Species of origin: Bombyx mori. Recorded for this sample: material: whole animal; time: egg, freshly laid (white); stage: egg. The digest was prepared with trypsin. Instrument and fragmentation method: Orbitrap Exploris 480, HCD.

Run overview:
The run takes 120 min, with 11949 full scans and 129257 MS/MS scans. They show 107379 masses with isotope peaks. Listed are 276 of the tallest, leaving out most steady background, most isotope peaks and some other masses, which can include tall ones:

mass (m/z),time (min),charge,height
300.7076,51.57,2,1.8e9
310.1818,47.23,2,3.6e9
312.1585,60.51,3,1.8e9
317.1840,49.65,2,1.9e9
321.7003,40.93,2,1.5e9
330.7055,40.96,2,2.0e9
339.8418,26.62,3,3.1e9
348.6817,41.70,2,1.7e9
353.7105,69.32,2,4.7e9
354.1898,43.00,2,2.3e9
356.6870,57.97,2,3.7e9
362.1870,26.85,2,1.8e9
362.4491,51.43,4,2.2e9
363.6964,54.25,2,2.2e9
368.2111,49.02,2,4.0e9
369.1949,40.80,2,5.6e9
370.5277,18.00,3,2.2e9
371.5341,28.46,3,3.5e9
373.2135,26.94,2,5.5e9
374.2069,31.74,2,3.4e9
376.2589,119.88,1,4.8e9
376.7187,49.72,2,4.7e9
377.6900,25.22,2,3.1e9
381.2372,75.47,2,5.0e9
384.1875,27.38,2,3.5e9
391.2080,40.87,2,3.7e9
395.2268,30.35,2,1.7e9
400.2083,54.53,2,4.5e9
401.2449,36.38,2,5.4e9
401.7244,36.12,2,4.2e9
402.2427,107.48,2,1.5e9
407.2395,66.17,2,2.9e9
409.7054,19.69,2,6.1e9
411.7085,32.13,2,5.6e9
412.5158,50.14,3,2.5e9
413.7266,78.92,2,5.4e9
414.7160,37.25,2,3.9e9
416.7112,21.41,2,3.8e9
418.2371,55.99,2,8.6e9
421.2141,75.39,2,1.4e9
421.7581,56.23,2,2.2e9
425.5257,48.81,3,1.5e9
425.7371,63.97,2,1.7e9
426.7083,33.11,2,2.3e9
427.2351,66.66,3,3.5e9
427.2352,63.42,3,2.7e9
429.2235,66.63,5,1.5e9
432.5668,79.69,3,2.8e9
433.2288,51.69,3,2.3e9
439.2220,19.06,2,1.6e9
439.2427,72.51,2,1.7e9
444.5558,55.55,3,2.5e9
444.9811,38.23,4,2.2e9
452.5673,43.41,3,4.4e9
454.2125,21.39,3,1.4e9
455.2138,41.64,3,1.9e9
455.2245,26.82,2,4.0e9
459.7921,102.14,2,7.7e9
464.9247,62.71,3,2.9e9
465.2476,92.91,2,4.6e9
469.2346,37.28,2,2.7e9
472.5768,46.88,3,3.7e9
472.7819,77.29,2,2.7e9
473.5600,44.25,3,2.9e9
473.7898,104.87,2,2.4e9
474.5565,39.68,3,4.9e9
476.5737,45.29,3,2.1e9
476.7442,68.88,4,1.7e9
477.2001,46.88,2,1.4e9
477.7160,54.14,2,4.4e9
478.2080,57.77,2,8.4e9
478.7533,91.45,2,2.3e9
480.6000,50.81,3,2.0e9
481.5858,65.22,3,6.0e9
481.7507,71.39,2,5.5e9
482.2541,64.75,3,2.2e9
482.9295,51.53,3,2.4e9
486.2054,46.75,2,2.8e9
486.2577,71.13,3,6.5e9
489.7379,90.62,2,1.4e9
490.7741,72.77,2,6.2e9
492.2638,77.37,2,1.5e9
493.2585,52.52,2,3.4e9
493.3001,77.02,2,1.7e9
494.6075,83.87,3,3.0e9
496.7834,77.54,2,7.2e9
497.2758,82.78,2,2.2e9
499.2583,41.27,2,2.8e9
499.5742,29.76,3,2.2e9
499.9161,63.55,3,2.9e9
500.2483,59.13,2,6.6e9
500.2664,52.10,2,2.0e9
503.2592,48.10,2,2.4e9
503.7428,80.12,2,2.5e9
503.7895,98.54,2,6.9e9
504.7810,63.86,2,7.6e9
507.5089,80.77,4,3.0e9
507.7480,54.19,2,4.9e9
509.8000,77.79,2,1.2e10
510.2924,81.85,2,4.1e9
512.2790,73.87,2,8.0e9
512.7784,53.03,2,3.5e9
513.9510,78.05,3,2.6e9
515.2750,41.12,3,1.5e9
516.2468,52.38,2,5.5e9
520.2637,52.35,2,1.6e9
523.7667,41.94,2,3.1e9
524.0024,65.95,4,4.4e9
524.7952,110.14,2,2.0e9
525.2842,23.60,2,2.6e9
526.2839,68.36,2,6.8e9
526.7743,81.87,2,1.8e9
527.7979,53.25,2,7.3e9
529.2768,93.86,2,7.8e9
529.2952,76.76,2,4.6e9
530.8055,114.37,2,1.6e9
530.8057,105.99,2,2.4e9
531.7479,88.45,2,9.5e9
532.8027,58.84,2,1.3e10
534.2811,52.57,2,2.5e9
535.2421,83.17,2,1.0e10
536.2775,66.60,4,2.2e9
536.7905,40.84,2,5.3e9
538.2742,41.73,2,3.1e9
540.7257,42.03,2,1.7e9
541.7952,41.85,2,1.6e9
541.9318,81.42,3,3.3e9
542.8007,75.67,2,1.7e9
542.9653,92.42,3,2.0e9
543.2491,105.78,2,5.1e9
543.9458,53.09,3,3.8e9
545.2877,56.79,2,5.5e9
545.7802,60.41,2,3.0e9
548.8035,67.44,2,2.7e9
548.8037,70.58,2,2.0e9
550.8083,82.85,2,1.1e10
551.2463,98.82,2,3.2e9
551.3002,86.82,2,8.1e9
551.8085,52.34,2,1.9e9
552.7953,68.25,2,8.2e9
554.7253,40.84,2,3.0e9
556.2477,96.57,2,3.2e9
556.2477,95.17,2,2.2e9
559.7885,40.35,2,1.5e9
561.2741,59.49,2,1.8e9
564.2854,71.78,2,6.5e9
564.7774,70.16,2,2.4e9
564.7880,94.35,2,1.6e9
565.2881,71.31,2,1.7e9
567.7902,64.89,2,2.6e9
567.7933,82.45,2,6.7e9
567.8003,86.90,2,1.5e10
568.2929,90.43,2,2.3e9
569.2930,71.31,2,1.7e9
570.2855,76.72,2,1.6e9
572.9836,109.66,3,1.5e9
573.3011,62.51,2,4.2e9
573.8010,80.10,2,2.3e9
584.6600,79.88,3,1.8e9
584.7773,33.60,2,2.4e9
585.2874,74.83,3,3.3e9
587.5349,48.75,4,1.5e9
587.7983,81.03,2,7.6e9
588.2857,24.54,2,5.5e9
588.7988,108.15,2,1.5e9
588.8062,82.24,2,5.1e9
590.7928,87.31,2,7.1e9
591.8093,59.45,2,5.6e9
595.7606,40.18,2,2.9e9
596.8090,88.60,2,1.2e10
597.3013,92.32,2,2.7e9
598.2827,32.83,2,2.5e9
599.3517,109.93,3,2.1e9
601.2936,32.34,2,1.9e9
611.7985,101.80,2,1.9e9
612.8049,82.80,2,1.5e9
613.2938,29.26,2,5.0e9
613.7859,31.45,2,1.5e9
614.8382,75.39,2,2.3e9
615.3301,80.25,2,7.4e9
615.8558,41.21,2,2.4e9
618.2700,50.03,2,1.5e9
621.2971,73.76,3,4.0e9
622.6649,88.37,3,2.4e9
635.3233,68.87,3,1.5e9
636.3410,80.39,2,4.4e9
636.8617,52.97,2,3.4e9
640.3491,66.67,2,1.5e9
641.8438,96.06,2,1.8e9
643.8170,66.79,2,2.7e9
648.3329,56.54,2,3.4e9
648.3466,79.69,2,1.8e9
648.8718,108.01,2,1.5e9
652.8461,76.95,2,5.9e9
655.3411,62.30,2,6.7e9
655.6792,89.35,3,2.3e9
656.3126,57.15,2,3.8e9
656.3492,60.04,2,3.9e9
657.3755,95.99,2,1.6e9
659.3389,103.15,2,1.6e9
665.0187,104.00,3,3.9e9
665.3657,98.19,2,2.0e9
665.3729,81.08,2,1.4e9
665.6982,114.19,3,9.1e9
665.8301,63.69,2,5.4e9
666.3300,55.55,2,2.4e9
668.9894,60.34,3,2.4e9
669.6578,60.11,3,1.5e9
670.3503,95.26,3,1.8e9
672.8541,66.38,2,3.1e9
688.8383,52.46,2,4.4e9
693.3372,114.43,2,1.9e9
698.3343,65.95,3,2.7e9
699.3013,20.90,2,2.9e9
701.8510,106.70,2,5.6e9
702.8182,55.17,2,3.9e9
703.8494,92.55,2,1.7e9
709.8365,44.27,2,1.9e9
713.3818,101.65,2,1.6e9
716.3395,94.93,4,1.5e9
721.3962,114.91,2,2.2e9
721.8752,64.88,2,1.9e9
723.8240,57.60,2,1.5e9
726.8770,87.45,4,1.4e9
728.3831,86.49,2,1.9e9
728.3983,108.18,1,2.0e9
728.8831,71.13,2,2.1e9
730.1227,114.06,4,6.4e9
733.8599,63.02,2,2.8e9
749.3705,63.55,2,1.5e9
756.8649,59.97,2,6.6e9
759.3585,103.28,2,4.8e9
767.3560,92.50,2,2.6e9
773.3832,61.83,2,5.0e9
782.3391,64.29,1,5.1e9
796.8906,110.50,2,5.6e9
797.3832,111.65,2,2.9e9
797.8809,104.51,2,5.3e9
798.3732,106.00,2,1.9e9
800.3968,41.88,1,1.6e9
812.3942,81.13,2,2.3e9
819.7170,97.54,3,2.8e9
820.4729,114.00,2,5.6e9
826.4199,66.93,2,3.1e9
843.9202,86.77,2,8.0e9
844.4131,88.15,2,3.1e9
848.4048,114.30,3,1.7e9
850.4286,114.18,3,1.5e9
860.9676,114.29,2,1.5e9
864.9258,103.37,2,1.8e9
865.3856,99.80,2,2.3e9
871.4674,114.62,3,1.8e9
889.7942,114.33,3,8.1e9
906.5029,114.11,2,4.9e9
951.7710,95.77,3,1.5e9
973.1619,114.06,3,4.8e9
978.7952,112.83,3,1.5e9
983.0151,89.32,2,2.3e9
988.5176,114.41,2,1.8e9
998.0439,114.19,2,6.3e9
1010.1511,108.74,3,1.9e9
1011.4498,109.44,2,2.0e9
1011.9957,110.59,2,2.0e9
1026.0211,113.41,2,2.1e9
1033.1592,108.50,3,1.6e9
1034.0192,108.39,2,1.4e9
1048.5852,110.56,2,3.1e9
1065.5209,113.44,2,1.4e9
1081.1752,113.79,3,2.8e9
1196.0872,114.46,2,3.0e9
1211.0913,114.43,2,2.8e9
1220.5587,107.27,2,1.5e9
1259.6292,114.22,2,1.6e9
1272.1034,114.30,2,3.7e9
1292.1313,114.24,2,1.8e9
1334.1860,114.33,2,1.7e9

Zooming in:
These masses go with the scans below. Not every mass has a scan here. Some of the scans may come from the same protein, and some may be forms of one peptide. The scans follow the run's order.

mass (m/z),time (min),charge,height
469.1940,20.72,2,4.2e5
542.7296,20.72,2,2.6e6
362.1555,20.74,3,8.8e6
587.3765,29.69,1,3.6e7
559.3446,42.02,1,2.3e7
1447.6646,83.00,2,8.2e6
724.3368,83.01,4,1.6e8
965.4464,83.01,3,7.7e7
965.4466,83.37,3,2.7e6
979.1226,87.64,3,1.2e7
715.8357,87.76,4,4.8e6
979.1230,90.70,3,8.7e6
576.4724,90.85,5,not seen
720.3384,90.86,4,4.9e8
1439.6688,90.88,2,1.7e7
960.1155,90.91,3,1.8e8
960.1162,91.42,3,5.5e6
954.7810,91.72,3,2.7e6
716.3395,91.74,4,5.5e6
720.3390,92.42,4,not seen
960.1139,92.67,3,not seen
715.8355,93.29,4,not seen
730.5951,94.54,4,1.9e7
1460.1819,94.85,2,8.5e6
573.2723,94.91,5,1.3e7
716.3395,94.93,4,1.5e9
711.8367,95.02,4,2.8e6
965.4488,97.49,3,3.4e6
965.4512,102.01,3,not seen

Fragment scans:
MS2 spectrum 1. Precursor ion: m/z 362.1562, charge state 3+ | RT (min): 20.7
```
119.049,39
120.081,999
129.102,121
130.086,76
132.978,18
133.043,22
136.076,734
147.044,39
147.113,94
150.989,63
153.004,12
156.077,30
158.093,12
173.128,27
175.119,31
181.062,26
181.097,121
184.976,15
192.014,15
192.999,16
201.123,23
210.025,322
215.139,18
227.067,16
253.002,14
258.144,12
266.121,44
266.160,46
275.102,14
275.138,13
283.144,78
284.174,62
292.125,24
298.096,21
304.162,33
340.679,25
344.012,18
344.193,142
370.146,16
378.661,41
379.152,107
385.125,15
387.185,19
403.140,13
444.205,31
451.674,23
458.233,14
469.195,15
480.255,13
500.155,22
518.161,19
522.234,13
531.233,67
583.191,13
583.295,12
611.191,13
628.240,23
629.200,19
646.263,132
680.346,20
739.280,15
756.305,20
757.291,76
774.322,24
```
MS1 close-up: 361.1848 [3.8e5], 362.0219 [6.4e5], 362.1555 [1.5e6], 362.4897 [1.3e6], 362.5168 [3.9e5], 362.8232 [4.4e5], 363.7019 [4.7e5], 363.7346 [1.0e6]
Candidates, best first:
1. FYQDSC(cam)HK	0.99
From: Vitellogenin (VG, Q27309)
Assignments: 120.08 -> imm F, 129.10 -> y1-H2O, 130.09 -> y1-NH3, 133.04 -> imm C(cam), 136.08 -> imm Y, 147.11 -> y1, 266.12 -> y4^2, 266.16 -> y2-H2O, 283.14 -> a2, 284.17 -> y2, 298.10 -> internal C(cam)H, 378.66 -> y6-H2O^2, 379.15 -> y6-NH3^2, 444.21 -> y3, 469.20 -> y7^2, 500.16 -> internal DSC(cam)H, 531.23 -> y4, 646.26 -> y5, 756.31 -> y6-H2O, 757.29 -> y6-NH3, 774.32 -> y6

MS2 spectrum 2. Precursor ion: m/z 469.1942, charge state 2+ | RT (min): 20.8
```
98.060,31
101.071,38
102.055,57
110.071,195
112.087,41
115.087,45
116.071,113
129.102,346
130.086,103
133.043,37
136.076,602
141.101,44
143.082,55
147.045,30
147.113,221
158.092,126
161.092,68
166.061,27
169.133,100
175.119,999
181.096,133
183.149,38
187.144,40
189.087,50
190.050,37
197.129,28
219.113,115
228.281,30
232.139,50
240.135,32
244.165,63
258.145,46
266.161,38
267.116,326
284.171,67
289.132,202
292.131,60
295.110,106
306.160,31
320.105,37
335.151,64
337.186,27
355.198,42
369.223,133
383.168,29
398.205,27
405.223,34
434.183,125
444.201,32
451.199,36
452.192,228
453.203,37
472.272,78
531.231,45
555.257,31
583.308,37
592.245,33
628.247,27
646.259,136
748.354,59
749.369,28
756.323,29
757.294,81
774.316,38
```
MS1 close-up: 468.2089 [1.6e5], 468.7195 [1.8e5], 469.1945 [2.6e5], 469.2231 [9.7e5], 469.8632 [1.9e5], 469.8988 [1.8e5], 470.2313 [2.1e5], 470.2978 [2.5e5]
Relative to scan 1, this peptide measures about 147.07 Da lighter. The two peak together, so the shorter may have broken off the longer in the ion source. Shared peaks include scan 1's y1, y2, y3, y4, y5 and y6.
Candidates, best first:
1. YQDSC(cam)HK	0.99
From: Vitellogenin (VG, Q27309)
Assignments: 101.07 -> imm Q, 110.07 -> imm H, 129.10 -> y1-H2O, 130.09 -> y1-NH3, 133.04 -> imm C(cam), 136.08 -> imm Y, 147.11 -> y1, 266.16 -> y2-H2O, 284.17 -> y2, 292.13 -> b2, 444.20 -> y3, 531.23 -> y4, 628.25 -> y5-H2O, 646.26 -> y5, 757.29 -> y6-NH3, 774.32 -> y6

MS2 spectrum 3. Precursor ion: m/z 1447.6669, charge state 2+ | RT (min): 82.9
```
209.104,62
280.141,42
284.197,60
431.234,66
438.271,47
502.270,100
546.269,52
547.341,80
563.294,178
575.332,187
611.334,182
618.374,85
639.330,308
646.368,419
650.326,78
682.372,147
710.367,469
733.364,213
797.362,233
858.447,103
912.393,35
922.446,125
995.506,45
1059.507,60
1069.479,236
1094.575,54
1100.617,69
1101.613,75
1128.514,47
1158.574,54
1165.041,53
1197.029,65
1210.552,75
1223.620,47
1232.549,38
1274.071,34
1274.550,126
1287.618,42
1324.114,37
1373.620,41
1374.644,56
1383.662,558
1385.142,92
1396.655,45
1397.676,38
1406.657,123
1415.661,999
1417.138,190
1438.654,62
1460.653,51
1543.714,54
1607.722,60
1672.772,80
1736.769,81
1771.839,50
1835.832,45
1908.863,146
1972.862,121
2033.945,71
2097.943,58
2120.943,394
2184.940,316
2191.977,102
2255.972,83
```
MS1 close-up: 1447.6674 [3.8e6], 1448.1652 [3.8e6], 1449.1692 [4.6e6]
Candidates, best first:
1. AIVM(ox)AHAPDHVEFSVSFQDM(ox)SPQYR	0.99
From: Vitellogenin (VG, Q27309)
Assignments: 280.14 -> internal AHA, 284.20 -> b3, 431.23 -> b4, 438.27 -> b5-CH4SO, 502.27 -> b5, 546.27 -> y4-NH3, 563.29 -> y4, 575.33 -> b6-CH4SO, 611.33 -> a6, 639.33 -> b6, 646.37 -> b7-CH4SO, 650.33 -> y5, 682.37 -> a7, 710.37 -> b7, 733.36 -> y6-CH4SO, 797.36 -> y6, 858.45 -> b9-CH4SO, 912.39 -> y7, 922.45 -> b9, 995.51 -> b10-CH4SO, 1059.51 -> b10, 1094.58 -> b11-CH4SO, 1128.51 -> y19^2, 1158.57 -> b11, 1165.04 -> y20-CH4SO^2, 1197.03 -> y20^2, 1210.55 -> y10-CH4SO, 1223.62 -> b12-CH4SO, 1232.55 -> y21^2, 1274.55 -> y10, 1287.62 -> b12, 1373.62 -> y11, 1396.66 -> y12-CH4SO, 1415.66 -> prec-CH4SO^2, 1438.65 -> prec-H2O^2, 1460.65 -> y12, 1543.71 -> y13-CH4SO, 1607.72 -> y13, 1672.77 -> y14-CH4SO, 1736.77 -> y14, 1771.84 -> y15-CH4SO, 1835.83 -> y15

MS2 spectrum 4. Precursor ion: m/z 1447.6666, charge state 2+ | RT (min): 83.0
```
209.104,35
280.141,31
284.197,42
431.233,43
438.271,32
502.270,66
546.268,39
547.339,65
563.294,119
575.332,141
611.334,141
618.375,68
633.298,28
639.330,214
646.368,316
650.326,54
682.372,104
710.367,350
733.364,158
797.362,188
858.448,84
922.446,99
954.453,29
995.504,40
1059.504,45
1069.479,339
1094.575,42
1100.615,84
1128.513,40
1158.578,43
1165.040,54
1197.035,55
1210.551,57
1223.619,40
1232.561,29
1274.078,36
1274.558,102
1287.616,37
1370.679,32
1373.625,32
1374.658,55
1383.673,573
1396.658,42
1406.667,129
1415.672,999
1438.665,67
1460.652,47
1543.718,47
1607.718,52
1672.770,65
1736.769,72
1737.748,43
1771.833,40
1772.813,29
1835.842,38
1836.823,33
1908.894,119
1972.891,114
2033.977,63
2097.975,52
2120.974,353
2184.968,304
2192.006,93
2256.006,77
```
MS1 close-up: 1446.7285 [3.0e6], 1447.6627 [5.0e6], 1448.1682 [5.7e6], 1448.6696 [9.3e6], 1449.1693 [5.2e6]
Same precursor as scan 3 and at about the same time. The peaks in common include that scan's y11, y12, y13, y14, y15, y19^2, y20^2 and y21^2.
Candidates, best first:
1. AIVM(ox)AHAPDHVEFSVSFQDM(ox)SPQYR	0.99
From: Vitellogenin (VG, Q27309)
Assignments: 280.14 -> internal AHA, 284.20 -> b3, 431.23 -> b4, 438.27 -> b5-CH4SO, 502.27 -> b5, 546.27 -> y4-NH3, 563.29 -> y4, 575.33 -> b6-CH4SO, 611.33 -> a6, 633.30 -> y5-NH3, 639.33 -> b6, 646.37 -> b7-CH4SO, 650.33 -> y5, 682.37 -> a7, 710.37 -> b7, 733.36 -> y6-CH4SO, 797.36 -> y6, 858.45 -> b9-CH4SO, 922.45 -> b9, 995.50 -> b10-CH4SO, 1059.50 -> b10, 1094.58 -> b11-CH4SO, 1128.51 -> y19^2, 1158.58 -> b11, 1165.04 -> y20-CH4SO^2, 1197.04 -> y20^2, 1210.55 -> y10-CH4SO, 1223.62 -> b12-CH4SO, 1232.56 -> y21^2, 1274.56 -> y10, 1287.62 -> b12, 1370.68 -> b13-CH4SO, 1373.63 -> y11, 1396.66 -> y12-CH4SO, 1415.67 -> prec-CH4SO^2, 1438.67 -> prec-H2O^2, 1460.65 -> y12, 1543.72 -> y13-CH4SO, 1607.72 -> y13, 1672.77 -> y14-CH4SO, 1736.77 -> y14, 1771.83 -> y15-CH4SO, 1835.84 -> y15, 1908.89 -> y16-CH4SO, 1972.89 -> y16, 2033.98 -> b19-CH4SO, 2097.98 -> b19, 2120.97 -> y18-CH4SO, 2184.97 -> y18, 2192.01 -> y19-CH4SO, 2256.01 -> y19

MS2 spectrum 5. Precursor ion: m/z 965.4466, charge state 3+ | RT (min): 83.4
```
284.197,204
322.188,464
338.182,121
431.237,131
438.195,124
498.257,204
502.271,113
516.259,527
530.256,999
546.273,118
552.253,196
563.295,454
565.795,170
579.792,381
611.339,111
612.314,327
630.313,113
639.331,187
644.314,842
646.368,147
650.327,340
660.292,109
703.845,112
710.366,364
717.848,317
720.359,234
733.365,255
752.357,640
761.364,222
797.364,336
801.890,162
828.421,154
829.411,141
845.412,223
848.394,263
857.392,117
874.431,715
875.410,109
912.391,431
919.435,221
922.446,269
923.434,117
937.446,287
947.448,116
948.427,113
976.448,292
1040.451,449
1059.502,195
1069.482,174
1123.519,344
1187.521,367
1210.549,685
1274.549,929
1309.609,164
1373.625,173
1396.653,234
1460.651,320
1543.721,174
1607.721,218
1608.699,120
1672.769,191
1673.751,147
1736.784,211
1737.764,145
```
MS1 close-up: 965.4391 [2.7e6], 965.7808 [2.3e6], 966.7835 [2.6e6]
The same neutral mass as scan 4, at another charge and at about the same time. Recurring here: that scan's b10, y4, y5, y6, y10, y11, y12 and y13.
Candidates, best first:
1. AIVM(ox)AHAPDHVEFSVSFQDM(ox)SPQYR	0.99
From: Vitellogenin (VG, Q27309)
Assignments: 284.20 -> b3, 338.18 -> y2, 431.24 -> b4, 502.27 -> b5, 530.26 -> b10^2, 546.27 -> y4-NH3, 563.30 -> y4, 579.79 -> b11^2, 611.34 -> a6, 639.33 -> b6, 644.31 -> b12^2, 646.37 -> b7-CH4SO, 650.33 -> y5, 710.37 -> b7, 717.85 -> b13^2, 733.37 -> y6-CH4SO, 752.36 -> b14-H2O^2, 761.36 -> b14^2, 797.36 -> y6, 801.89 -> b15-H2O^2, 845.41 -> b16-H2O^2, 848.39 -> y7-CH4SO, 912.39 -> y7, 922.45 -> b9, 976.45 -> y8-CH4SO, 1040.45 -> y8, 1059.50 -> b10, 1123.52 -> y9-CH4SO, 1187.52 -> y9, 1210.55 -> y10-CH4SO, 1274.55 -> y10, 1373.63 -> y11, 1396.65 -> y12-CH4SO, 1460.65 -> y12, 1543.72 -> y13-CH4SO, 1607.72 -> y13, 1672.77 -> y14-CH4SO

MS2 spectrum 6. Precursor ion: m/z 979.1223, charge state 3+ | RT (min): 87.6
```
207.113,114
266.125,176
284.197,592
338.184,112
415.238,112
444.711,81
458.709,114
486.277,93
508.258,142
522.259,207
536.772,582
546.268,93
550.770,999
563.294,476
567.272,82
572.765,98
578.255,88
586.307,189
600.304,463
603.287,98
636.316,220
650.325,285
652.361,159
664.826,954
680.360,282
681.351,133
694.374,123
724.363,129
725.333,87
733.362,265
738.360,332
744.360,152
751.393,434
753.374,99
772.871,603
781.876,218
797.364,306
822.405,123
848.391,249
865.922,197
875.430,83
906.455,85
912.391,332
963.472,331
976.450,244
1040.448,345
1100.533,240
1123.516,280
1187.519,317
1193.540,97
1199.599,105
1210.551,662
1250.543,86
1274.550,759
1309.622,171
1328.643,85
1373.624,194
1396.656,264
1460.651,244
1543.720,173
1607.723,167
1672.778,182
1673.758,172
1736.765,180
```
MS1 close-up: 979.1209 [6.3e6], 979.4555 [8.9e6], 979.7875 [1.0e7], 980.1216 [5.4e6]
Compared with scan 3, the neutral mass is about 41.03 Da heavier. Recurring here: scan 3's y5, y6, y7, y10, y11, y12, y13 and y14. Moved by the same mass: that scan's b6 to 680.36, b7 to 751.39, b9 to 963.47, b10 to 1100.53, b11 to 1199.60.
Candidates, best first:
1. AIVMAH(cam)APDHVEFSVSFQDM(ox)SPQYR	0.70
From: Vitellogenin (VG, Q27309), if the peptide is right
Assignments: 266.13 -> internal AH(cam), 284.20 -> b3, 338.18 -> y2, 415.24 -> b4, 486.28 -> b5, 546.27 -> y4-NH3, 550.77 -> b10^2, 563.29 -> y4, 578.26 -> internal PDHVE, 600.30 -> b11^2, 650.33 -> y5, 652.36 -> a6, 664.83 -> b12^2, 680.36 -> b6, 733.36 -> y6-CH4SO, 738.36 -> b13^2, 751.39 -> b7, 772.87 -> b14-H2O^2, 781.88 -> b14^2, 797.36 -> y6, 822.41 -> b15-H2O^2, 848.39 -> y7-CH4SO, 865.92 -> b16-H2O^2, 912.39 -> y7, 963.47 -> b9, 976.45 -> y8-CH4SO, 1040.45 -> y8, 1100.53 -> b10, 1123.52 -> y9-CH4SO, 1187.52 -> y9, 1199.60 -> b11, 1210.55 -> y10-CH4SO, 1274.55 -> y10, 1309.62 -> y11-CH4SO, 1328.64 -> b12, 1373.62 -> y11, 1396.66 -> y12-CH4SO, 1460.65 -> y12, 1543.72 -> y13-CH4SO, 1607.72 -> y13, 1736.77 -> y14

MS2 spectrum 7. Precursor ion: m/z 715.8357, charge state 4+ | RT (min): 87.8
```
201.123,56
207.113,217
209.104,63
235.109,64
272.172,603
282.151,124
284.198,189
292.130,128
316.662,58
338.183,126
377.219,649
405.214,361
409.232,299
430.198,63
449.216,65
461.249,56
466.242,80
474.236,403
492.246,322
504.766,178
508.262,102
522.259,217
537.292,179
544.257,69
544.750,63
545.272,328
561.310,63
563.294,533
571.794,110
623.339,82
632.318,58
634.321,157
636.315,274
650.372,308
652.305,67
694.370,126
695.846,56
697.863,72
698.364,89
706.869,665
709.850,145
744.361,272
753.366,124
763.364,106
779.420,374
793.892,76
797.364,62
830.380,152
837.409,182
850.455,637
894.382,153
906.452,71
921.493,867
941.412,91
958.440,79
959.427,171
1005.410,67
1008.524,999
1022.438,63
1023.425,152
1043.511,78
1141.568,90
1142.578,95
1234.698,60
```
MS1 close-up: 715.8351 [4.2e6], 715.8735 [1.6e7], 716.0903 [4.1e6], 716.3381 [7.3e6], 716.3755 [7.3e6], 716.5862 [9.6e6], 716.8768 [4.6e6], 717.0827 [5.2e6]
Compared with scan 5, this peptide measures about 34.00 Da lighter. Shared peaks include that scan's b3, y2, y4 and y6. Moved by the same mass, divided by the ion's charge: scan 5's b14^2 to 744.36.
Candidates, best first:
1. AIVMAHAPDHVEFS(-h2o)VSFQDM(ox)SPQYR	0.55
2. AIVMAHAPDHVEFSVSFQD(-h2o)M(ox)SPQYR	0.10
3. AIVMAHAPDHVEFSVS(-h2o)FQDM(ox)SPQYR	0.10
4. AIVMAHAPDHVEFSVSFQDM(ox)S(-h2o)PQYR	0.05
Too few site-determining ions to place the modification firmly.
From: Vitellogenin (VG, Q27309)
Assignments under the best match: 282.15 -> y4^2, 284.20 -> b3, 316.66 -> y5-H2O^2, 338.18 -> y2, 449.22 -> y3-NH3, 466.24 -> y3, 522.26 -> b10^2, 563.29 -> y4, 571.79 -> b11^2, 623.34 -> b6, 632.32 -> y5-H2O, 636.32 -> b12^2, 694.37 -> b7, 709.85 -> b13^2, 744.36 -> b14^2, 793.89 -> b15^2, 797.36 -> y6, 837.41 -> b16^2, 894.38 -> y7-H2O, 906.45 -> b9, 1022.44 -> y8-H2O, 1023.43 -> y8-NH3, 1043.51 -> b10, 1142.58 -> b11

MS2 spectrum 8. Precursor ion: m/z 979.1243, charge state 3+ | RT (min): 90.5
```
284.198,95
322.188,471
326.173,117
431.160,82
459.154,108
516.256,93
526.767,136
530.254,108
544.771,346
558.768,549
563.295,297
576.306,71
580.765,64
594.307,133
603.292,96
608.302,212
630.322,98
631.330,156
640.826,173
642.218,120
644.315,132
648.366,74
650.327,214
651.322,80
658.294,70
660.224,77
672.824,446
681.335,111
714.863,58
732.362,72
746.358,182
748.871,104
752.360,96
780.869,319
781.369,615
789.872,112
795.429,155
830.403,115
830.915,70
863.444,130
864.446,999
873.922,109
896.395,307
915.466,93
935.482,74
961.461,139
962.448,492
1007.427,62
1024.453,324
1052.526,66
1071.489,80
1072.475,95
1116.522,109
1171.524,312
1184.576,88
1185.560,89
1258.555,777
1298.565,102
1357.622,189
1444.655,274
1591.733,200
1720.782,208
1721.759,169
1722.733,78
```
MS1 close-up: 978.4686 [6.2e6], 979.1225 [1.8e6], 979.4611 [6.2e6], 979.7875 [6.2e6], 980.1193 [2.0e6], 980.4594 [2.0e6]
Candidates, best first:
1. AIVM(ox)AH(cam)APDHVEFSVSFQDMSPQYR	0.40
2. AIVM(ox)AHAPDH(cam)VEFSVSFQDMSPQYR	0.20
3. AIVM(ox)AHAPD(cam)HVEFSVSFQDMSPQYR	0.05
Too few site-determining ions to place the modification firmly.
From: Vitellogenin (VG, Q27309), if the peptide is right
Assignments under the best match: 284.20 -> b3, 431.16 -> internal DMSP, 558.77 -> b10^2, 563.30 -> y4, 608.30 -> b11^2, 650.33 -> y5, 672.82 -> b12^2, 746.36 -> b13^2, 780.87 -> b14-H2O^2, 781.37 -> y6, 789.87 -> b14^2, 830.40 -> b15-H2O^2, 864.45 -> b8, 873.92 -> b16-H2O^2, 896.40 -> y7, 915.47 -> b9-CH4SO, 961.46 -> b9-H2O, 1007.43 -> y8-NH3, 1024.45 -> y8, 1052.53 -> b10-CH4SO, 1116.52 -> b10, 1171.52 -> y9, 1258.56 -> y10, 1357.62 -> y11, 1444.66 -> y12, 1591.73 -> y13, 1720.78 -> y14

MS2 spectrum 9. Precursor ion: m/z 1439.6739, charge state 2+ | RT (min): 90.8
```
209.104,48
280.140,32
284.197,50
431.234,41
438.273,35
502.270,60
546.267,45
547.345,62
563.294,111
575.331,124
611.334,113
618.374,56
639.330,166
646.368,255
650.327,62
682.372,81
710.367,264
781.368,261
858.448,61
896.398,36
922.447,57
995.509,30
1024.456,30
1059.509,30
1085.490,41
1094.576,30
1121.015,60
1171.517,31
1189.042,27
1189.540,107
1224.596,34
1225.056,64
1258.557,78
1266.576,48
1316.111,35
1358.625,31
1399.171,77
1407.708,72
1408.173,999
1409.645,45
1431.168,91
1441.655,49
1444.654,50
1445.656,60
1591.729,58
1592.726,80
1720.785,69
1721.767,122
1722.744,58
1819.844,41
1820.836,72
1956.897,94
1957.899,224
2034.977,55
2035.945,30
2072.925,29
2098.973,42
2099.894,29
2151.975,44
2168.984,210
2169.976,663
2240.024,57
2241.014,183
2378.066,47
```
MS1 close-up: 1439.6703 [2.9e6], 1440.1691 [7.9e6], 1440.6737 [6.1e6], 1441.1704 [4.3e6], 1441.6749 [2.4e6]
Compared with scan 5, this peptide measures about 15.98 Da lighter. The peaks in common include that scan's b4, b5, b6, b7, b9, b10, y4 and y5. Moved by the same mass: that scan's y6 to 781.37, y7 to 896.40, y8 to 1024.46, y9 to 1171.52, y10 to 1258.56.
Candidates, best first:
1. AIVM(ox)AHAPDHVEFSVSFQDMSPQYR	0.99
From: Vitellogenin (VG, Q27309)
Assignments: 280.14 -> internal AHA, 284.20 -> b3, 431.23 -> b4, 438.27 -> b5-CH4SO, 502.27 -> b5, 546.27 -> y4-NH3, 563.29 -> y4, 575.33 -> b6-CH4SO, 611.33 -> a6, 639.33 -> b6, 646.37 -> b7-CH4SO, 650.33 -> y5, 682.37 -> a7, 710.37 -> b7, 781.37 -> y6, 858.45 -> b9-CH4SO, 896.40 -> y7, 922.45 -> b9, 995.51 -> b10-CH4SO, 1024.46 -> y8, 1059.51 -> b10, 1094.58 -> b11-CH4SO, 1171.52 -> y9, 1189.04 -> y20^2, 1258.56 -> y10, 1431.17 -> prec-NH3^2, 1444.65 -> y12, 1445.66 -> y12 iso1, 1591.73 -> y13, 1592.73 -> y13 iso1, 1720.79 -> y14, 1819.84 -> y15, 1820.84 -> y15 iso1, 1956.90 -> y16, 2168.98 -> y18, 2240.02 -> y19

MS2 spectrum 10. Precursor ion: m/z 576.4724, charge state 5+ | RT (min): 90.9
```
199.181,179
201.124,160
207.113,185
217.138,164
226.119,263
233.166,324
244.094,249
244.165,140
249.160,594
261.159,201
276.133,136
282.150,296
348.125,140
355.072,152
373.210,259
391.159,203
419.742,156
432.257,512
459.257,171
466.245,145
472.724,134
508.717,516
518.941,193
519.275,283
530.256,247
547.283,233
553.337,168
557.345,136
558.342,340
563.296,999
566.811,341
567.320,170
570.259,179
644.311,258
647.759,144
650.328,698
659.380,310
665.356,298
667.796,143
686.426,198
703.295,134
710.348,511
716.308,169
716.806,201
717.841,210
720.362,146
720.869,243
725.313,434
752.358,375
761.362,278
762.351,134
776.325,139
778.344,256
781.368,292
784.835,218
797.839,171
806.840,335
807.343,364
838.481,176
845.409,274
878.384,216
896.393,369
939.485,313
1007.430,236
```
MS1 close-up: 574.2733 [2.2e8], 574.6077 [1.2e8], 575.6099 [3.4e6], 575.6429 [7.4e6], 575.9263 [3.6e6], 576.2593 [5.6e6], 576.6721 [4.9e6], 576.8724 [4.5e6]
Same neutral mass as scan 9, in a different charge state and at about the same time. Shared peaks include scan 9's y4, y5, y6 and y7.
Candidates, best first:
1. AIVM(ox)AHAPDHVEFSVSFQDMSPQYR	0.90
From: Vitellogenin (VG, Q27309)
Assignments: 282.15 -> y4^2, 391.16 -> internal FQD, 466.25 -> y3, 530.26 -> b10^2, 563.30 -> y4, 644.31 -> b12^2, 650.33 -> y5, 717.84 -> b13^2, 752.36 -> b14-H2O^2, 761.36 -> b14^2, 781.37 -> y6, 845.41 -> b16-H2O^2, 878.38 -> y7-H2O, 896.39 -> y7, 1007.43 -> y8-NH3

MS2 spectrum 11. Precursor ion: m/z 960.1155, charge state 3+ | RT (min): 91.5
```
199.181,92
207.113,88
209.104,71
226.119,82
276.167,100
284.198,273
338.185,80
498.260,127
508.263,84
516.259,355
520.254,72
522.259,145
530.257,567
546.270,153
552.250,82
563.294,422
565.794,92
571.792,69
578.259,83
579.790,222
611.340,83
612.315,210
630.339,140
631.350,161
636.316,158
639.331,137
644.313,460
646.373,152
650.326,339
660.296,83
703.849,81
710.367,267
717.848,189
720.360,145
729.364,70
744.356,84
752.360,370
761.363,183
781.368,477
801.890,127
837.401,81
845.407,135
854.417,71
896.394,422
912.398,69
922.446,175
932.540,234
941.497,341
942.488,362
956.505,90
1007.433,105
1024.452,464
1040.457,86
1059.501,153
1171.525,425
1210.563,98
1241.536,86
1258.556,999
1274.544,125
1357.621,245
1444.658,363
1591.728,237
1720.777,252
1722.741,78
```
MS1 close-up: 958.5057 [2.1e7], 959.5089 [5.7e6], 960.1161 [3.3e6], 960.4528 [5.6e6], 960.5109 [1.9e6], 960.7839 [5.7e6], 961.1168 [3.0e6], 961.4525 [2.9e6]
The same neutral mass as scan 10, at another charge. The peaks in common include scan 10's b10^2, b12^2, b13^2, b14^2, y4, y5, y6 and y7.
Candidates, best first:
1. AIVM(ox)AHAPDHVEFSVSFQDMSPQYR	0.99
From: Vitellogenin (VG, Q27309)
Assignments: 209.10 -> internal AH, 226.12 -> internal PQ, 284.20 -> b3, 338.19 -> y2, 530.26 -> b10^2, 546.27 -> y4-NH3, 563.29 -> y4, 578.26 -> internal PDHVE, 579.79 -> b11^2, 639.33 -> b6, 644.31 -> b12^2, 646.37 -> b7-CH4SO, 650.33 -> y5, 710.37 -> b7, 717.85 -> b13^2, 752.36 -> b14-H2O^2, 761.36 -> b14^2, 781.37 -> y6, 801.89 -> b15-H2O^2, 845.41 -> b16-H2O^2, 854.42 -> b16^2, 896.39 -> y7, 922.45 -> b9, 1007.43 -> y8-NH3, 1024.45 -> y8, 1059.50 -> b10, 1171.53 -> y9, 1241.54 -> y10-NH3, 1258.56 -> y10, 1357.62 -> y11, 1444.66 -> y12, 1591.73 -> y13, 1720.78 -> y14

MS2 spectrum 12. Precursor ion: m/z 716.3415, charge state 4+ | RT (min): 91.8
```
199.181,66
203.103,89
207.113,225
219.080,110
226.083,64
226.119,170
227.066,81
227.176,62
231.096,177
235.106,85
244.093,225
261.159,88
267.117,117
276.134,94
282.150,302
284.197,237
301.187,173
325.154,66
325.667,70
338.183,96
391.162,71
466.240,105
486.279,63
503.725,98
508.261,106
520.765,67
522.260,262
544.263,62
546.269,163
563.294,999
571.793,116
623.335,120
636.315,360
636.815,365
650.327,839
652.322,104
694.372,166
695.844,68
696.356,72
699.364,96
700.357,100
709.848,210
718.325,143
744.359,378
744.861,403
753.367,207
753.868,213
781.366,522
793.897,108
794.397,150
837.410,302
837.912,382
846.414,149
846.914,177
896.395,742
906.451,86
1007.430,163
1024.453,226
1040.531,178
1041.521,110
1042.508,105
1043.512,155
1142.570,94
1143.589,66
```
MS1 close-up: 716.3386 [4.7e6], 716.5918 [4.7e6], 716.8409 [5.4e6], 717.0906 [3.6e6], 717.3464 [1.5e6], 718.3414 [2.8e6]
Against scan 11, this peptide measures about 15.99 Da lighter. The peaks in common include scan 11's b3, y2, y4, y5, y6, y7 and y8. Shifted by that mass, divided by the ion's charge: that scan's b6 to 623.34, b7 to 694.37, b9 to 906.45, b10 to 1043.51, b10^2 to 522.26.
Candidates, best first:
1. AIVMAHAPDHVEFSVSFQDMSPQYR	0.99
From: Vitellogenin (VG, Q27309)
Assignments: 207.11 -> internal FS-CO, 219.08 -> internal MS, 226.12 -> internal PQ, 235.11 -> internal FS, 244.09 -> internal QD, 276.13 -> internal FQ, 282.15 -> y4^2, 284.20 -> b3, 325.67 -> y5^2, 338.18 -> y2, 391.16 -> internal FQD, 466.24 -> y3, 486.28 -> b5, 503.73 -> y8-H2O^2, 522.26 -> b10^2, 546.27 -> y4-NH3, 563.29 -> y4, 571.79 -> b11^2, 623.34 -> b6, 636.32 -> b12^2, 636.82 -> b12^2 iso1, 650.33 -> y5, 694.37 -> b7, 709.85 -> b13^2, 744.36 -> b14-H2O^2, 744.86 -> b14-H2O^2 iso1, 753.37 -> b14^2, 753.87 -> b14^2 iso1, 781.37 -> y6, 793.90 -> b15-H2O^2, 794.40 -> b15-H2O^2 iso1, 837.41 -> b16-H2O^2, 837.91 -> b16-H2O^2 iso1, 846.41 -> b16^2, 846.91 -> b16^2 iso1, 896.40 -> y7, 906.45 -> b9, 1007.43 -> y8-NH3, 1024.45 -> y8, 1043.51 -> b10, 1142.57 -> b11

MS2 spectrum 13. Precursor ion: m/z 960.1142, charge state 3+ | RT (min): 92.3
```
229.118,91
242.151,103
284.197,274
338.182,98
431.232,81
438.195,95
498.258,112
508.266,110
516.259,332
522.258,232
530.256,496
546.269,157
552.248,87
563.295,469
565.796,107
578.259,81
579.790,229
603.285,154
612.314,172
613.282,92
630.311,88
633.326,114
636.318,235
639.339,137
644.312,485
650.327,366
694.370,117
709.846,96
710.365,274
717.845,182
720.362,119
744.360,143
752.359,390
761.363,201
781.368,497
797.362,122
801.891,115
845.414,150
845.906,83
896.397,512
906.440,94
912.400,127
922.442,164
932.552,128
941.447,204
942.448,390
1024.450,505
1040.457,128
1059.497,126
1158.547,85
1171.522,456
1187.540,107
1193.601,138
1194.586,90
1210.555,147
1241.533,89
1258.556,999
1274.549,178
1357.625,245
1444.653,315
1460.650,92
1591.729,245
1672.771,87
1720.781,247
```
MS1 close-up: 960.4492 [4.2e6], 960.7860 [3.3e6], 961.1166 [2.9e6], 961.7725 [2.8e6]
Same precursor as scan 11. Recurring here: scan 11's y7, y8, y9, y10, y11, y12, y13 and y14.
Candidates, best first:
1. AIVM(ox)AHAPDHVEFSVSFQDMSPQYR	0.99
From: Vitellogenin (VG, Q27309)
Assignments: 229.12 -> internal VE, 284.20 -> b3, 338.18 -> y2, 431.23 -> b4, 530.26 -> b10^2, 546.27 -> y4-NH3, 563.30 -> y4, 578.26 -> internal PDHVE, 579.79 -> b11^2, 644.31 -> b12^2, 650.33 -> y5, 710.37 -> b7, 717.85 -> b13^2, 752.36 -> b14-H2O^2, 761.36 -> b14^2, 781.37 -> y6, 801.89 -> b15-H2O^2, 845.41 -> b16-H2O^2, 896.40 -> y7, 922.44 -> b9, 1024.45 -> y8, 1059.50 -> b10, 1171.52 -> y9, 1241.53 -> y10-NH3, 1258.56 -> y10, 1357.63 -> y11, 1444.65 -> y12, 1591.73 -> y13, 1720.78 -> y14

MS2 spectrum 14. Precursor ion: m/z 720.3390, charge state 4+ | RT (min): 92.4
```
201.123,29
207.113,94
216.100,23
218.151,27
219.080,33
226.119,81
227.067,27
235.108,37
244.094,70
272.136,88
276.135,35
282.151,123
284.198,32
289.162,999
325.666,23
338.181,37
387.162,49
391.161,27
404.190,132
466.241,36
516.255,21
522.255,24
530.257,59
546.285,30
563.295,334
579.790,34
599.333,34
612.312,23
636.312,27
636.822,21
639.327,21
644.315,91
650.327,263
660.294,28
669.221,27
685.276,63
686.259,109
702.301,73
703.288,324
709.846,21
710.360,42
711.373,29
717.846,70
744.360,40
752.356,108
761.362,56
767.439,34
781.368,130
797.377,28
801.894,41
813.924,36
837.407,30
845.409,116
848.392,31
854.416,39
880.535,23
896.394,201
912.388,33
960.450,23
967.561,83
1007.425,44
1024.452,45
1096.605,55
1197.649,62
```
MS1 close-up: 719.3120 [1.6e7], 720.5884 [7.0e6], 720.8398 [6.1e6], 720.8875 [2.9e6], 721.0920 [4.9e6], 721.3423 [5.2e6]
The same neutral mass as scan 10, at another charge, but 2 min later. Shared peaks include that scan's b13^2, b14^2, y3, y4, y4^2, y5, y6 and y7.
Candidates, best first:
1. AIVM(ox)AHAPDHVEFSVSFQDMSPQYR	0.99
From: Vitellogenin (VG, Q27309)
Assignments: 282.15 -> y4^2, 284.20 -> b3, 325.67 -> y5^2, 338.18 -> y2, 391.16 -> internal FQD, 466.24 -> y3, 530.26 -> b10^2, 563.30 -> y4, 579.79 -> b11^2, 639.33 -> b6, 644.32 -> b12^2, 650.33 -> y5, 710.36 -> b7, 717.85 -> b13^2, 752.36 -> b14-H2O^2, 761.36 -> b14^2, 781.37 -> y6, 801.89 -> b15-H2O^2, 845.41 -> b16-H2O^2, 854.42 -> b16^2, 896.39 -> y7, 1007.43 -> y8-NH3, 1024.45 -> y8

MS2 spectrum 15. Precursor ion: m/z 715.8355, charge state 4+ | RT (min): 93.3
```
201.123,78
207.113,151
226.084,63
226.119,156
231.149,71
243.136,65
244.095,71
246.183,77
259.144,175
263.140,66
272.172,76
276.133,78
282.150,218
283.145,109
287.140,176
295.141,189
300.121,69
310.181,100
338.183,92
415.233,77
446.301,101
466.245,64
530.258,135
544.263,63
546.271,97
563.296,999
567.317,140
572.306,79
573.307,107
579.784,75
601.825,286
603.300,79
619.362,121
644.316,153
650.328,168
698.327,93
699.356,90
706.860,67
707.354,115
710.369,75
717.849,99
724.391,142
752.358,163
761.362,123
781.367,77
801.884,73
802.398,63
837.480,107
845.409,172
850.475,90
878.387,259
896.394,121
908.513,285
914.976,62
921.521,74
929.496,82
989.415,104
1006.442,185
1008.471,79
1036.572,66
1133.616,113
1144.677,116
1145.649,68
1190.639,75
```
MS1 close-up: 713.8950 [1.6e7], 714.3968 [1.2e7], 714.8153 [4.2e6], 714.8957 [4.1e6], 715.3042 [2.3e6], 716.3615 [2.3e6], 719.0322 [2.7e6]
Candidates, best first:
1. AIVM(ox)AHAPDHVEFS(-h2o)VSFQDMSPQYR	0.35
2. AIVM(ox)AHAPDHVEFSVSFQD(-h2o)MSPQYR	0.30
3. AIVM(ox)AHAPDHVEFSVS(-h2o)FQDMSPQYR	0.10
4. AIVMAH(ox)APDHVEFS(-h2o)VSFQDMSPQYR	0.05
Too few site-determining ions to place the modification firmly.
From: Vitellogenin (VG, Q27309)
Assignments under the best match: 282.15 -> y4^2, 338.18 -> y2, 466.25 -> y3, 530.26 -> b10^2, 546.27 -> y4-NH3, 563.30 -> y4, 644.32 -> b12^2, 650.33 -> y5, 710.37 -> b7, 717.85 -> b13^2, 752.36 -> b14^2, 781.37 -> y6, 801.88 -> b15^2, 845.41 -> b16^2, 878.39 -> y7-H2O, 896.39 -> y7, 1006.44 -> y8-H2O

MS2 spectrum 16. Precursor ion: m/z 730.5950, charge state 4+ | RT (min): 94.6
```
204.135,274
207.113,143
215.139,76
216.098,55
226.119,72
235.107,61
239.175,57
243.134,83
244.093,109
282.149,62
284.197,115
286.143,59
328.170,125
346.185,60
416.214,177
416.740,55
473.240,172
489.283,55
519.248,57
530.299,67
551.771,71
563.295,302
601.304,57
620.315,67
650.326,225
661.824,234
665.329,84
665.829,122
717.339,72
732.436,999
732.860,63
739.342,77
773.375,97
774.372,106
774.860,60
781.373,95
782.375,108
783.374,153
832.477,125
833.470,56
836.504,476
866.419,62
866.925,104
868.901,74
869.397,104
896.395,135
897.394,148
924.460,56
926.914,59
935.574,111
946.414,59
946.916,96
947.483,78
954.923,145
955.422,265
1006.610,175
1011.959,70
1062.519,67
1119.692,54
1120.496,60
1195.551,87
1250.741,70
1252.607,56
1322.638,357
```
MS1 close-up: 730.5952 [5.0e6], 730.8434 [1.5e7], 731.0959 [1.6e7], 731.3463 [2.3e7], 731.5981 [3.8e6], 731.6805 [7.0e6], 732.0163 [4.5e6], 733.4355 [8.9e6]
Candidates, best first:
1. AIVMAH(cam)APDHVEFSVSFQDMSPQYR	0.20
2. AIVMAHAPDH(cam)VEFSVSFQDMSPQYR	0.10
Too few site-determining ions to place the modification firmly.
From: Vitellogenin (VG, Q27309), if the peptide is right
Assignments under the best match: 282.15 -> y4^2, 284.20 -> b3, 473.24 -> b9-H2O^2, 563.30 -> y4, 650.33 -> y5, 781.37 -> y6, 896.40 -> y7, 897.39 -> y7 iso1, 1120.50 -> y19^2

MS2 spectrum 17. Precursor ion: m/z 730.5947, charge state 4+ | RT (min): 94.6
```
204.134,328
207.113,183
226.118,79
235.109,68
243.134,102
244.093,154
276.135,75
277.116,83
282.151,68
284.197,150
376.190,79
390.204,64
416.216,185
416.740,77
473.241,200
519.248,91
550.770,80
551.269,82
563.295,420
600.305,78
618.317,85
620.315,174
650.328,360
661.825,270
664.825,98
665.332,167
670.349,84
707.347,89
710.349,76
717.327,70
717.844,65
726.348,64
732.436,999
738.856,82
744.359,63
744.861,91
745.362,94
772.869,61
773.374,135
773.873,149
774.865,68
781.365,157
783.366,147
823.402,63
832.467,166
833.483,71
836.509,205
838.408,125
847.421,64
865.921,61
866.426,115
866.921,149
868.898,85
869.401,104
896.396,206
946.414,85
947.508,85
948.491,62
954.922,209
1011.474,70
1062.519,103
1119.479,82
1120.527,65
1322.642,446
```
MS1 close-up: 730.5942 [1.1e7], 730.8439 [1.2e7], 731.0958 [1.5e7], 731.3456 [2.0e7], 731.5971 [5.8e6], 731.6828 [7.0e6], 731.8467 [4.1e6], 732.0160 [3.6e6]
Candidates, best first:
1. AIVMAH(cam)APDHVEFSVSFQDMSPQYR	0.20
2. AIVMAHAPDH(cam)VEFSVSFQDMSPQYR	0.15
Too few site-determining ions to place the modification firmly.
From: Vitellogenin (VG, Q27309), if the peptide is right
Assignments under the best match: 282.15 -> y4^2, 284.20 -> b3, 376.19 -> internal VEF, 550.77 -> b10^2, 551.27 -> b10^2 iso1, 563.30 -> y4, 600.31 -> b11^2, 650.33 -> y5, 664.83 -> b12^2, 772.87 -> b14-H2O^2, 781.37 -> y6, 865.92 -> b16-H2O^2, 866.43 -> b16-H2O^2 iso1, 866.92 -> b16-H2O^2 iso2, 896.40 -> y7

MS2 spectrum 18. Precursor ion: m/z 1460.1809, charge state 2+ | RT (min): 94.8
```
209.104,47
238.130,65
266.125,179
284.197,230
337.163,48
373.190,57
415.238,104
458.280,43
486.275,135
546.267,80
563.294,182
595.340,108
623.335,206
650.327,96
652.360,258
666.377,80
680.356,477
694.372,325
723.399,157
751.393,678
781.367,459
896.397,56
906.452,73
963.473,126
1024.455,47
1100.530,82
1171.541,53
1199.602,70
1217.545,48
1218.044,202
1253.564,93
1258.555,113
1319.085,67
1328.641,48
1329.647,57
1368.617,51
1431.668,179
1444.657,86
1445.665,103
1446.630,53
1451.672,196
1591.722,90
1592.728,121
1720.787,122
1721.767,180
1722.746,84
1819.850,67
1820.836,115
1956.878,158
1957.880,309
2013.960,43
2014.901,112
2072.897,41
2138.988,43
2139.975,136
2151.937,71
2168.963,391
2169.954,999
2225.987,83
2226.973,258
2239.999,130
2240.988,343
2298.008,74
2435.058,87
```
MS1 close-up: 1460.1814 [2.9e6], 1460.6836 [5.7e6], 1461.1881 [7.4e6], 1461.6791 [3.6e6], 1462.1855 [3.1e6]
Against scan 12, the neutral mass is about 57.01 Da heavier. Recurring here: that scan's b3, b5, y4, y5, y6, y7 and y8. Shifted by that mass: that scan's b6 to 680.36, b7 to 751.39, b9 to 963.47, b10 to 1100.53, b11 to 1199.60.
Candidates, best first:
1. AIVMAH(cam)APDHVEFSVSFQDMSPQYR	0.75
From: Vitellogenin (VG, Q27309), if the peptide is right
Assignments: 238.13 -> internal AH(cam)-CO, 266.13 -> internal AH(cam), 284.20 -> b3, 337.16 -> internal AH(cam)A, 415.24 -> b4, 458.28 -> a5, 486.28 -> b5, 546.27 -> y4-NH3, 563.29 -> y4, 650.33 -> y5, 652.36 -> a6, 680.36 -> b6, 723.40 -> a7, 751.39 -> b7, 781.37 -> y6, 896.40 -> y7, 963.47 -> b9, 1024.46 -> y8, 1100.53 -> b10, 1199.60 -> b11, 1217.55 -> y20^2, 1258.56 -> y10, 1328.64 -> b12, 1329.65 -> b12 iso1, 1444.66 -> y12, 1445.67 -> y12 iso1, 1451.67 -> prec-NH3^2, 1591.72 -> y13, 1592.73 -> y13 iso1, 1819.85 -> y15, 1956.88 -> y16, 1957.88 -> y16 iso1, 2138.99 -> b19, 2151.94 -> y18-NH3, 2168.96 -> y18, 2169.95 -> y18 iso1, 2240.00 -> y19

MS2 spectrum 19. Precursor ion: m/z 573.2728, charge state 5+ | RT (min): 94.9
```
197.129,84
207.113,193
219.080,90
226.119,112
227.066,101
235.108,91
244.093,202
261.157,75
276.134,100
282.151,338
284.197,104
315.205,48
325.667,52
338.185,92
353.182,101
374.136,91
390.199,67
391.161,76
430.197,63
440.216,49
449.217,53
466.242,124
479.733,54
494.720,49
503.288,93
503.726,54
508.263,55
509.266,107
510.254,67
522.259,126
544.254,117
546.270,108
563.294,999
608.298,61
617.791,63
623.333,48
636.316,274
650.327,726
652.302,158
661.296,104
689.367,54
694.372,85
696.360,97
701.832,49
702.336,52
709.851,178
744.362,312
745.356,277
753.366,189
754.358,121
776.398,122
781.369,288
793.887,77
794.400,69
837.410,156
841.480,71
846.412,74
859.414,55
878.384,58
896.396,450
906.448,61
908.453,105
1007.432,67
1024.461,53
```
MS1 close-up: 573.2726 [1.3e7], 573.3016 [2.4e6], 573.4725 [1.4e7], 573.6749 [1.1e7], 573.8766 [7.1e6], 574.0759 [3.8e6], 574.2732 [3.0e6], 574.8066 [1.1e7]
The same neutral mass as scan 12, at another charge, but 3 min later. The peaks in common include that scan's y3, y4, y4^2, y5, y5^2, y6, y7 and y8.
Candidates, best first:
1. AIVMAHAPDHVEFSVSFQDMSPQYR	0.99
From: Vitellogenin (VG, Q27309)
Assignments: 207.11 -> internal FS-CO, 219.08 -> internal MS, 226.12 -> internal PQ, 235.11 -> internal FS, 244.09 -> internal QD, 276.13 -> internal FQ, 282.15 -> y4^2, 284.20 -> b3, 325.67 -> y5^2, 338.19 -> y2, 391.16 -> internal FQD, 449.22 -> y3-NH3, 466.24 -> y3, 503.73 -> y8-H2O^2, 522.26 -> b10^2, 546.27 -> y4-NH3, 563.29 -> y4, 623.33 -> b6, 636.32 -> b12^2, 650.33 -> y5, 694.37 -> b7, 709.85 -> b13^2, 744.36 -> b14-H2O^2, 753.37 -> b14^2, 781.37 -> y6, 837.41 -> b16-H2O^2, 846.41 -> b16^2, 878.38 -> y7-H2O, 896.40 -> y7, 906.45 -> b9, 1007.43 -> y8-NH3, 1024.46 -> y8

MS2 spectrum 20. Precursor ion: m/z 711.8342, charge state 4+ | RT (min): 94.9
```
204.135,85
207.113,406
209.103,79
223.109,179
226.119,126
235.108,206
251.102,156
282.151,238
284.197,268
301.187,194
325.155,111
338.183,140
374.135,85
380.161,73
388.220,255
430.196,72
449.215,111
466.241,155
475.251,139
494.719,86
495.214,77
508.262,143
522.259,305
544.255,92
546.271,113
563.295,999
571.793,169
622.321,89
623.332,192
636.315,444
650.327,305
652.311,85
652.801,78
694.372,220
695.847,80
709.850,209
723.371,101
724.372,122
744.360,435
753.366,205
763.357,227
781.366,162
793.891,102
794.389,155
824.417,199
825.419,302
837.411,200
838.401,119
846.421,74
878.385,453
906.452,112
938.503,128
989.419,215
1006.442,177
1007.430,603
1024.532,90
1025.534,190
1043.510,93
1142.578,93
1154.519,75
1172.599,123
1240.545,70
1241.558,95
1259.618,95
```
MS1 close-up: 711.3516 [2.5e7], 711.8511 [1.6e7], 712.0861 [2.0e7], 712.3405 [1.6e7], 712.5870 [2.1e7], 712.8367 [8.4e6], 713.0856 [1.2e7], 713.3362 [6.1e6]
Against scan 19, this peptide measures about 18.02 Da lighter. The peaks in common include that scan's b14^2, b16^2, y2, y3, y4, y4^2, y5 and y6. Shifted by that mass: that scan's y7 to 878.39, y8 to 1006.44.
Candidates, best first:
1. AIVMAHAPDHVEFSVSFQD(-h2o)MSPQYR	0.85
From: Vitellogenin (VG, Q27309)
Assignments: 207.11 -> internal FS-CO, 209.10 -> internal AH, 226.12 -> internal PQ, 235.11 -> internal FS, 282.15 -> y4^2, 284.20 -> b3, 338.18 -> y2, 449.22 -> y3-NH3, 466.24 -> y3, 494.72 -> y8-H2O^2, 495.21 -> y8-NH3^2, 522.26 -> b10^2, 546.27 -> y4-NH3, 563.30 -> y4, 571.79 -> b11^2, 623.33 -> b6, 636.32 -> b12^2, 650.33 -> y5, 694.37 -> b7, 709.85 -> b13^2, 744.36 -> b14-H2O^2, 753.37 -> b14^2, 763.36 -> y6-H2O, 781.37 -> y6, 793.89 -> b15-H2O^2, 794.39 -> b15-H2O^2 iso1, 837.41 -> b16-H2O^2, 846.42 -> b16^2, 878.39 -> y7, 906.45 -> b9, 989.42 -> y8-NH3, 1006.44 -> y8, 1043.51 -> b10, 1142.58 -> b11, 1240.55 -> y10, 1241.56 -> y10 iso1

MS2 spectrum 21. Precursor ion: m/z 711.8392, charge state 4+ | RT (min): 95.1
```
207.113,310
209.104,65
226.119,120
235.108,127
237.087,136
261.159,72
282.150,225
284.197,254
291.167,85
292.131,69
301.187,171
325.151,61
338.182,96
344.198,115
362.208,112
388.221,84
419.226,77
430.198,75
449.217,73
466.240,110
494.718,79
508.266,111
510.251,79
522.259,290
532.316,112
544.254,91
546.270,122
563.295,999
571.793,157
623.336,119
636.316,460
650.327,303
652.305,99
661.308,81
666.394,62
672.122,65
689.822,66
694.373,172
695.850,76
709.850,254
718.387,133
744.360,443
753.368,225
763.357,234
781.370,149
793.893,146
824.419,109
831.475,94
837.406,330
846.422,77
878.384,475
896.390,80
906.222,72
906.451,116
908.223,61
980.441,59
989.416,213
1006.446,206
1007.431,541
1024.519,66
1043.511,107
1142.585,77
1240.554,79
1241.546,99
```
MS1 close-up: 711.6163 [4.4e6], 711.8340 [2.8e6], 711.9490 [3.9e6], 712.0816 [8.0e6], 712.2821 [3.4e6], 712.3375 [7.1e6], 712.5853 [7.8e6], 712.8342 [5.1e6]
Candidates, best first: none found

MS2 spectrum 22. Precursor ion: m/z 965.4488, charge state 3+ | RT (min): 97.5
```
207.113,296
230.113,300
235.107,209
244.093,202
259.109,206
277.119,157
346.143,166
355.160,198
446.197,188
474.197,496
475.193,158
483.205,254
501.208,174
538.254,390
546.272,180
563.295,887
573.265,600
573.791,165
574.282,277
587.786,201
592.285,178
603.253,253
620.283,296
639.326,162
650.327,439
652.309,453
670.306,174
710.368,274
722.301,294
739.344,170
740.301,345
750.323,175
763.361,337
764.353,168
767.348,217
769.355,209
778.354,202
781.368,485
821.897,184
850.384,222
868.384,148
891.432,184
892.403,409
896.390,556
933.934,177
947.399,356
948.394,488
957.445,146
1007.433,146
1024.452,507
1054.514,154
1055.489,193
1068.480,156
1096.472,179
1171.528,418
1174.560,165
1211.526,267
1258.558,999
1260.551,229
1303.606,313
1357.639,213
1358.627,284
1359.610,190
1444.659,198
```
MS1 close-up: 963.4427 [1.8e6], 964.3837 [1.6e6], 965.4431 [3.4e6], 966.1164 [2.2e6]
Same neutral mass as scan 3, at another charge, but 15 min later. A modification may sit on another residue here, which would move the fragments between the two sites. Recurring here: scan 3's b6, b7, y4 and y5.
Candidates, best first:
1. AIVM(ox)AHAPDH(ox)VEFSVSFQDMSPQYR	0.50
2. AIVM(ox)AHAP(ox)DHVEFSVSFQDMSPQYR	0.15
Too few site-determining ions to place the modification firmly.
From: Vitellogenin (VG, Q27309), if the peptide is right
Assignments under the best match: 207.11 -> internal FS-CO, 235.11 -> internal FS, 244.09 -> internal QD, 259.11 -> internal EF-H2O, 277.12 -> internal EF, 538.25 -> b10^2, 546.27 -> y4-NH3, 563.30 -> y4, 587.79 -> b11^2, 639.33 -> b6, 650.33 -> y5, 652.31 -> b12^2, 670.31 -> y11-H2O^2, 710.37 -> b7, 763.36 -> y6-H2O, 764.35 -> y6-NH3, 769.36 -> b14^2, 781.37 -> y6, 896.39 -> y7, 1007.43 -> y8-NH3, 1024.45 -> y8, 1171.53 -> y9, 1174.56 -> b11, 1258.56 -> y10, 1303.61 -> b12, 1357.64 -> y11, 1444.66 -> y12

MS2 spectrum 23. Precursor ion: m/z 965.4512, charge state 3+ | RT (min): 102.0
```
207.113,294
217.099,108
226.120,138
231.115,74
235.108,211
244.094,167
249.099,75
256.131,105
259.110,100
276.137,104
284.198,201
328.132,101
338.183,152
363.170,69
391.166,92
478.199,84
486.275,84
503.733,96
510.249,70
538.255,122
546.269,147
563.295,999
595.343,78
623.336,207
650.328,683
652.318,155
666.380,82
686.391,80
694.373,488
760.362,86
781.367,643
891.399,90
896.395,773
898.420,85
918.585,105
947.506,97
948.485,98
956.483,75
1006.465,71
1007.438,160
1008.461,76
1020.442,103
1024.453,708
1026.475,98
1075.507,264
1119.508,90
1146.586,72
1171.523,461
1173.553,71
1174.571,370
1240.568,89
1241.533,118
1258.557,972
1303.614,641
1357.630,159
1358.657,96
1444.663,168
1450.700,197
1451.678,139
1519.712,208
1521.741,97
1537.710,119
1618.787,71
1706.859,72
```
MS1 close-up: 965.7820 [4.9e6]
The same neutral mass as scan 3, in a different charge state, but 19 min later. A modification may sit on another residue here, which would move the fragments between the two sites. Shared peaks include that scan's b3, y4 and y5.
Candidates, best first:
1. AIVMAHAP(ox)DH(ox)VEFSVSFQDMSPQYR	0.75
From: Vitellogenin (VG, Q27309), if the peptide is right
Assignments: 207.11 -> internal FS-CO, 217.10 -> internal FS-H2O, 226.12 -> internal PQ, 231.12 -> internal VM, 235.11 -> internal FS, 244.09 -> internal QD, 276.14 -> internal FQ, 284.20 -> b3, 338.18 -> y2, 363.17 -> internal SFQ, 486.28 -> b5, 538.26 -> b10^2, 546.27 -> y4-NH3, 563.30 -> y4, 595.34 -> a6, 623.34 -> b6, 650.33 -> y5, 652.32 -> b12^2, 666.38 -> a7, 694.37 -> b7, 760.36 -> b14-H2O^2, 781.37 -> y6, 896.40 -> y7, 1007.44 -> y8-NH3, 1024.45 -> y8, 1075.51 -> b10, 1171.52 -> y9, 1174.57 -> b11, 1241.53 -> y10-NH3, 1258.56 -> y10, 1303.61 -> b12, 1357.63 -> y11, 1444.66 -> y12, 1519.71 -> b14-H2O, 1537.71 -> b14, 1618.79 -> b15-H2O

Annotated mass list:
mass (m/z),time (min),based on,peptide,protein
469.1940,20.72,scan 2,YQDSC(cam)HK,VG
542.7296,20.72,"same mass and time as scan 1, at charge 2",FYQDSC(cam)HK,VG
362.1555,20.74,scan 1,FYQDSC(cam)HK,VG
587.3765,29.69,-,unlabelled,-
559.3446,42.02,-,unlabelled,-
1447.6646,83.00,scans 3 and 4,AIVM(ox)AHAPDHVEFSVSFQDM(ox)SPQYR,VG
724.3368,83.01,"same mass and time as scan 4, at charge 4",AIVM(ox)AHAPDHVEFSVSFQDM(ox)SPQYR,VG
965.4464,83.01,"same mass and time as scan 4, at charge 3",AIVM(ox)AHAPDHVEFSVSFQDM(ox)SPQYR,VG
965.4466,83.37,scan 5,AIVM(ox)AHAPDHVEFSVSFQDM(ox)SPQYR,VG
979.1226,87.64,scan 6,AIVMAH(cam)APDHVEFSVSFQDM(ox)SPQYR (uncertain),"VG, if the peptide is right"
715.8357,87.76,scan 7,AIVMAHAPDHVEFS(-h2o)VSFQDM(ox)SPQYR (site uncertain),VG
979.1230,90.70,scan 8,AIVM(ox)AH(cam)APDHVEFSVSFQDMSPQYR (only a guess),"VG, if the peptide is right"
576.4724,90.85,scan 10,AIVM(ox)AHAPDHVEFSVSFQDMSPQYR,VG
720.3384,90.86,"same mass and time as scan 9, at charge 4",AIVM(ox)AHAPDHVEFSVSFQDMSPQYR,VG
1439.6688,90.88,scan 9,AIVM(ox)AHAPDHVEFSVSFQDMSPQYR,VG
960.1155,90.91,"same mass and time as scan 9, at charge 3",AIVM(ox)AHAPDHVEFSVSFQDMSPQYR,VG
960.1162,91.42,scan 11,AIVM(ox)AHAPDHVEFSVSFQDMSPQYR,VG
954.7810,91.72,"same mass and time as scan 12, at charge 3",AIVMAHAPDHVEFSVSFQDMSPQYR,VG
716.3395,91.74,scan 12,AIVMAHAPDHVEFSVSFQDMSPQYR,VG
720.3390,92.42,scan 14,AIVM(ox)AHAPDHVEFSVSFQDMSPQYR,VG
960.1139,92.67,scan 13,AIVM(ox)AHAPDHVEFSVSFQDMSPQYR,VG
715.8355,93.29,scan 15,AIVM(ox)AHAPDHVEFS(-h2o)VSFQDMSPQYR (site uncertain),VG
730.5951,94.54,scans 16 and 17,AIVMAH(cam)APDHVEFSVSFQDMSPQYR (only a guess),"VG, if the peptide is right"
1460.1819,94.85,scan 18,AIVMAH(cam)APDHVEFSVSFQDMSPQYR (uncertain),"VG, if the peptide is right"
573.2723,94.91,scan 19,AIVMAHAPDHVEFSVSFQDMSPQYR,VG
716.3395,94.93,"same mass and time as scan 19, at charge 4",AIVMAHAPDHVEFSVSFQDMSPQYR,VG
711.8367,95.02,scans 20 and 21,AIVMAHAPDHVEFSVSFQD(-h2o)MSPQYR,VG
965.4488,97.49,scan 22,AIVM(ox)AHAPDH(ox)VEFSVSFQDMSPQYR (uncertain),"VG, if the peptide is right"
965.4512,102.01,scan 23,AIVMAHAP(ox)DH(ox)VEFSVSFQDMSPQYR (uncertain),"VG, if the peptide is right"

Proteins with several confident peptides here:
- Scans 1, 2, 3, 4, 5, 7, 9, 10, 11, 12, 13, 14, 15, 19 and 20: 3 peptides of Vitellogenin (VG, Q27309). These scans cover residues 1324-1356 of its 1782 residues. Scans 6, 8, 16, 17, 18, 22 and 23 may belong here too.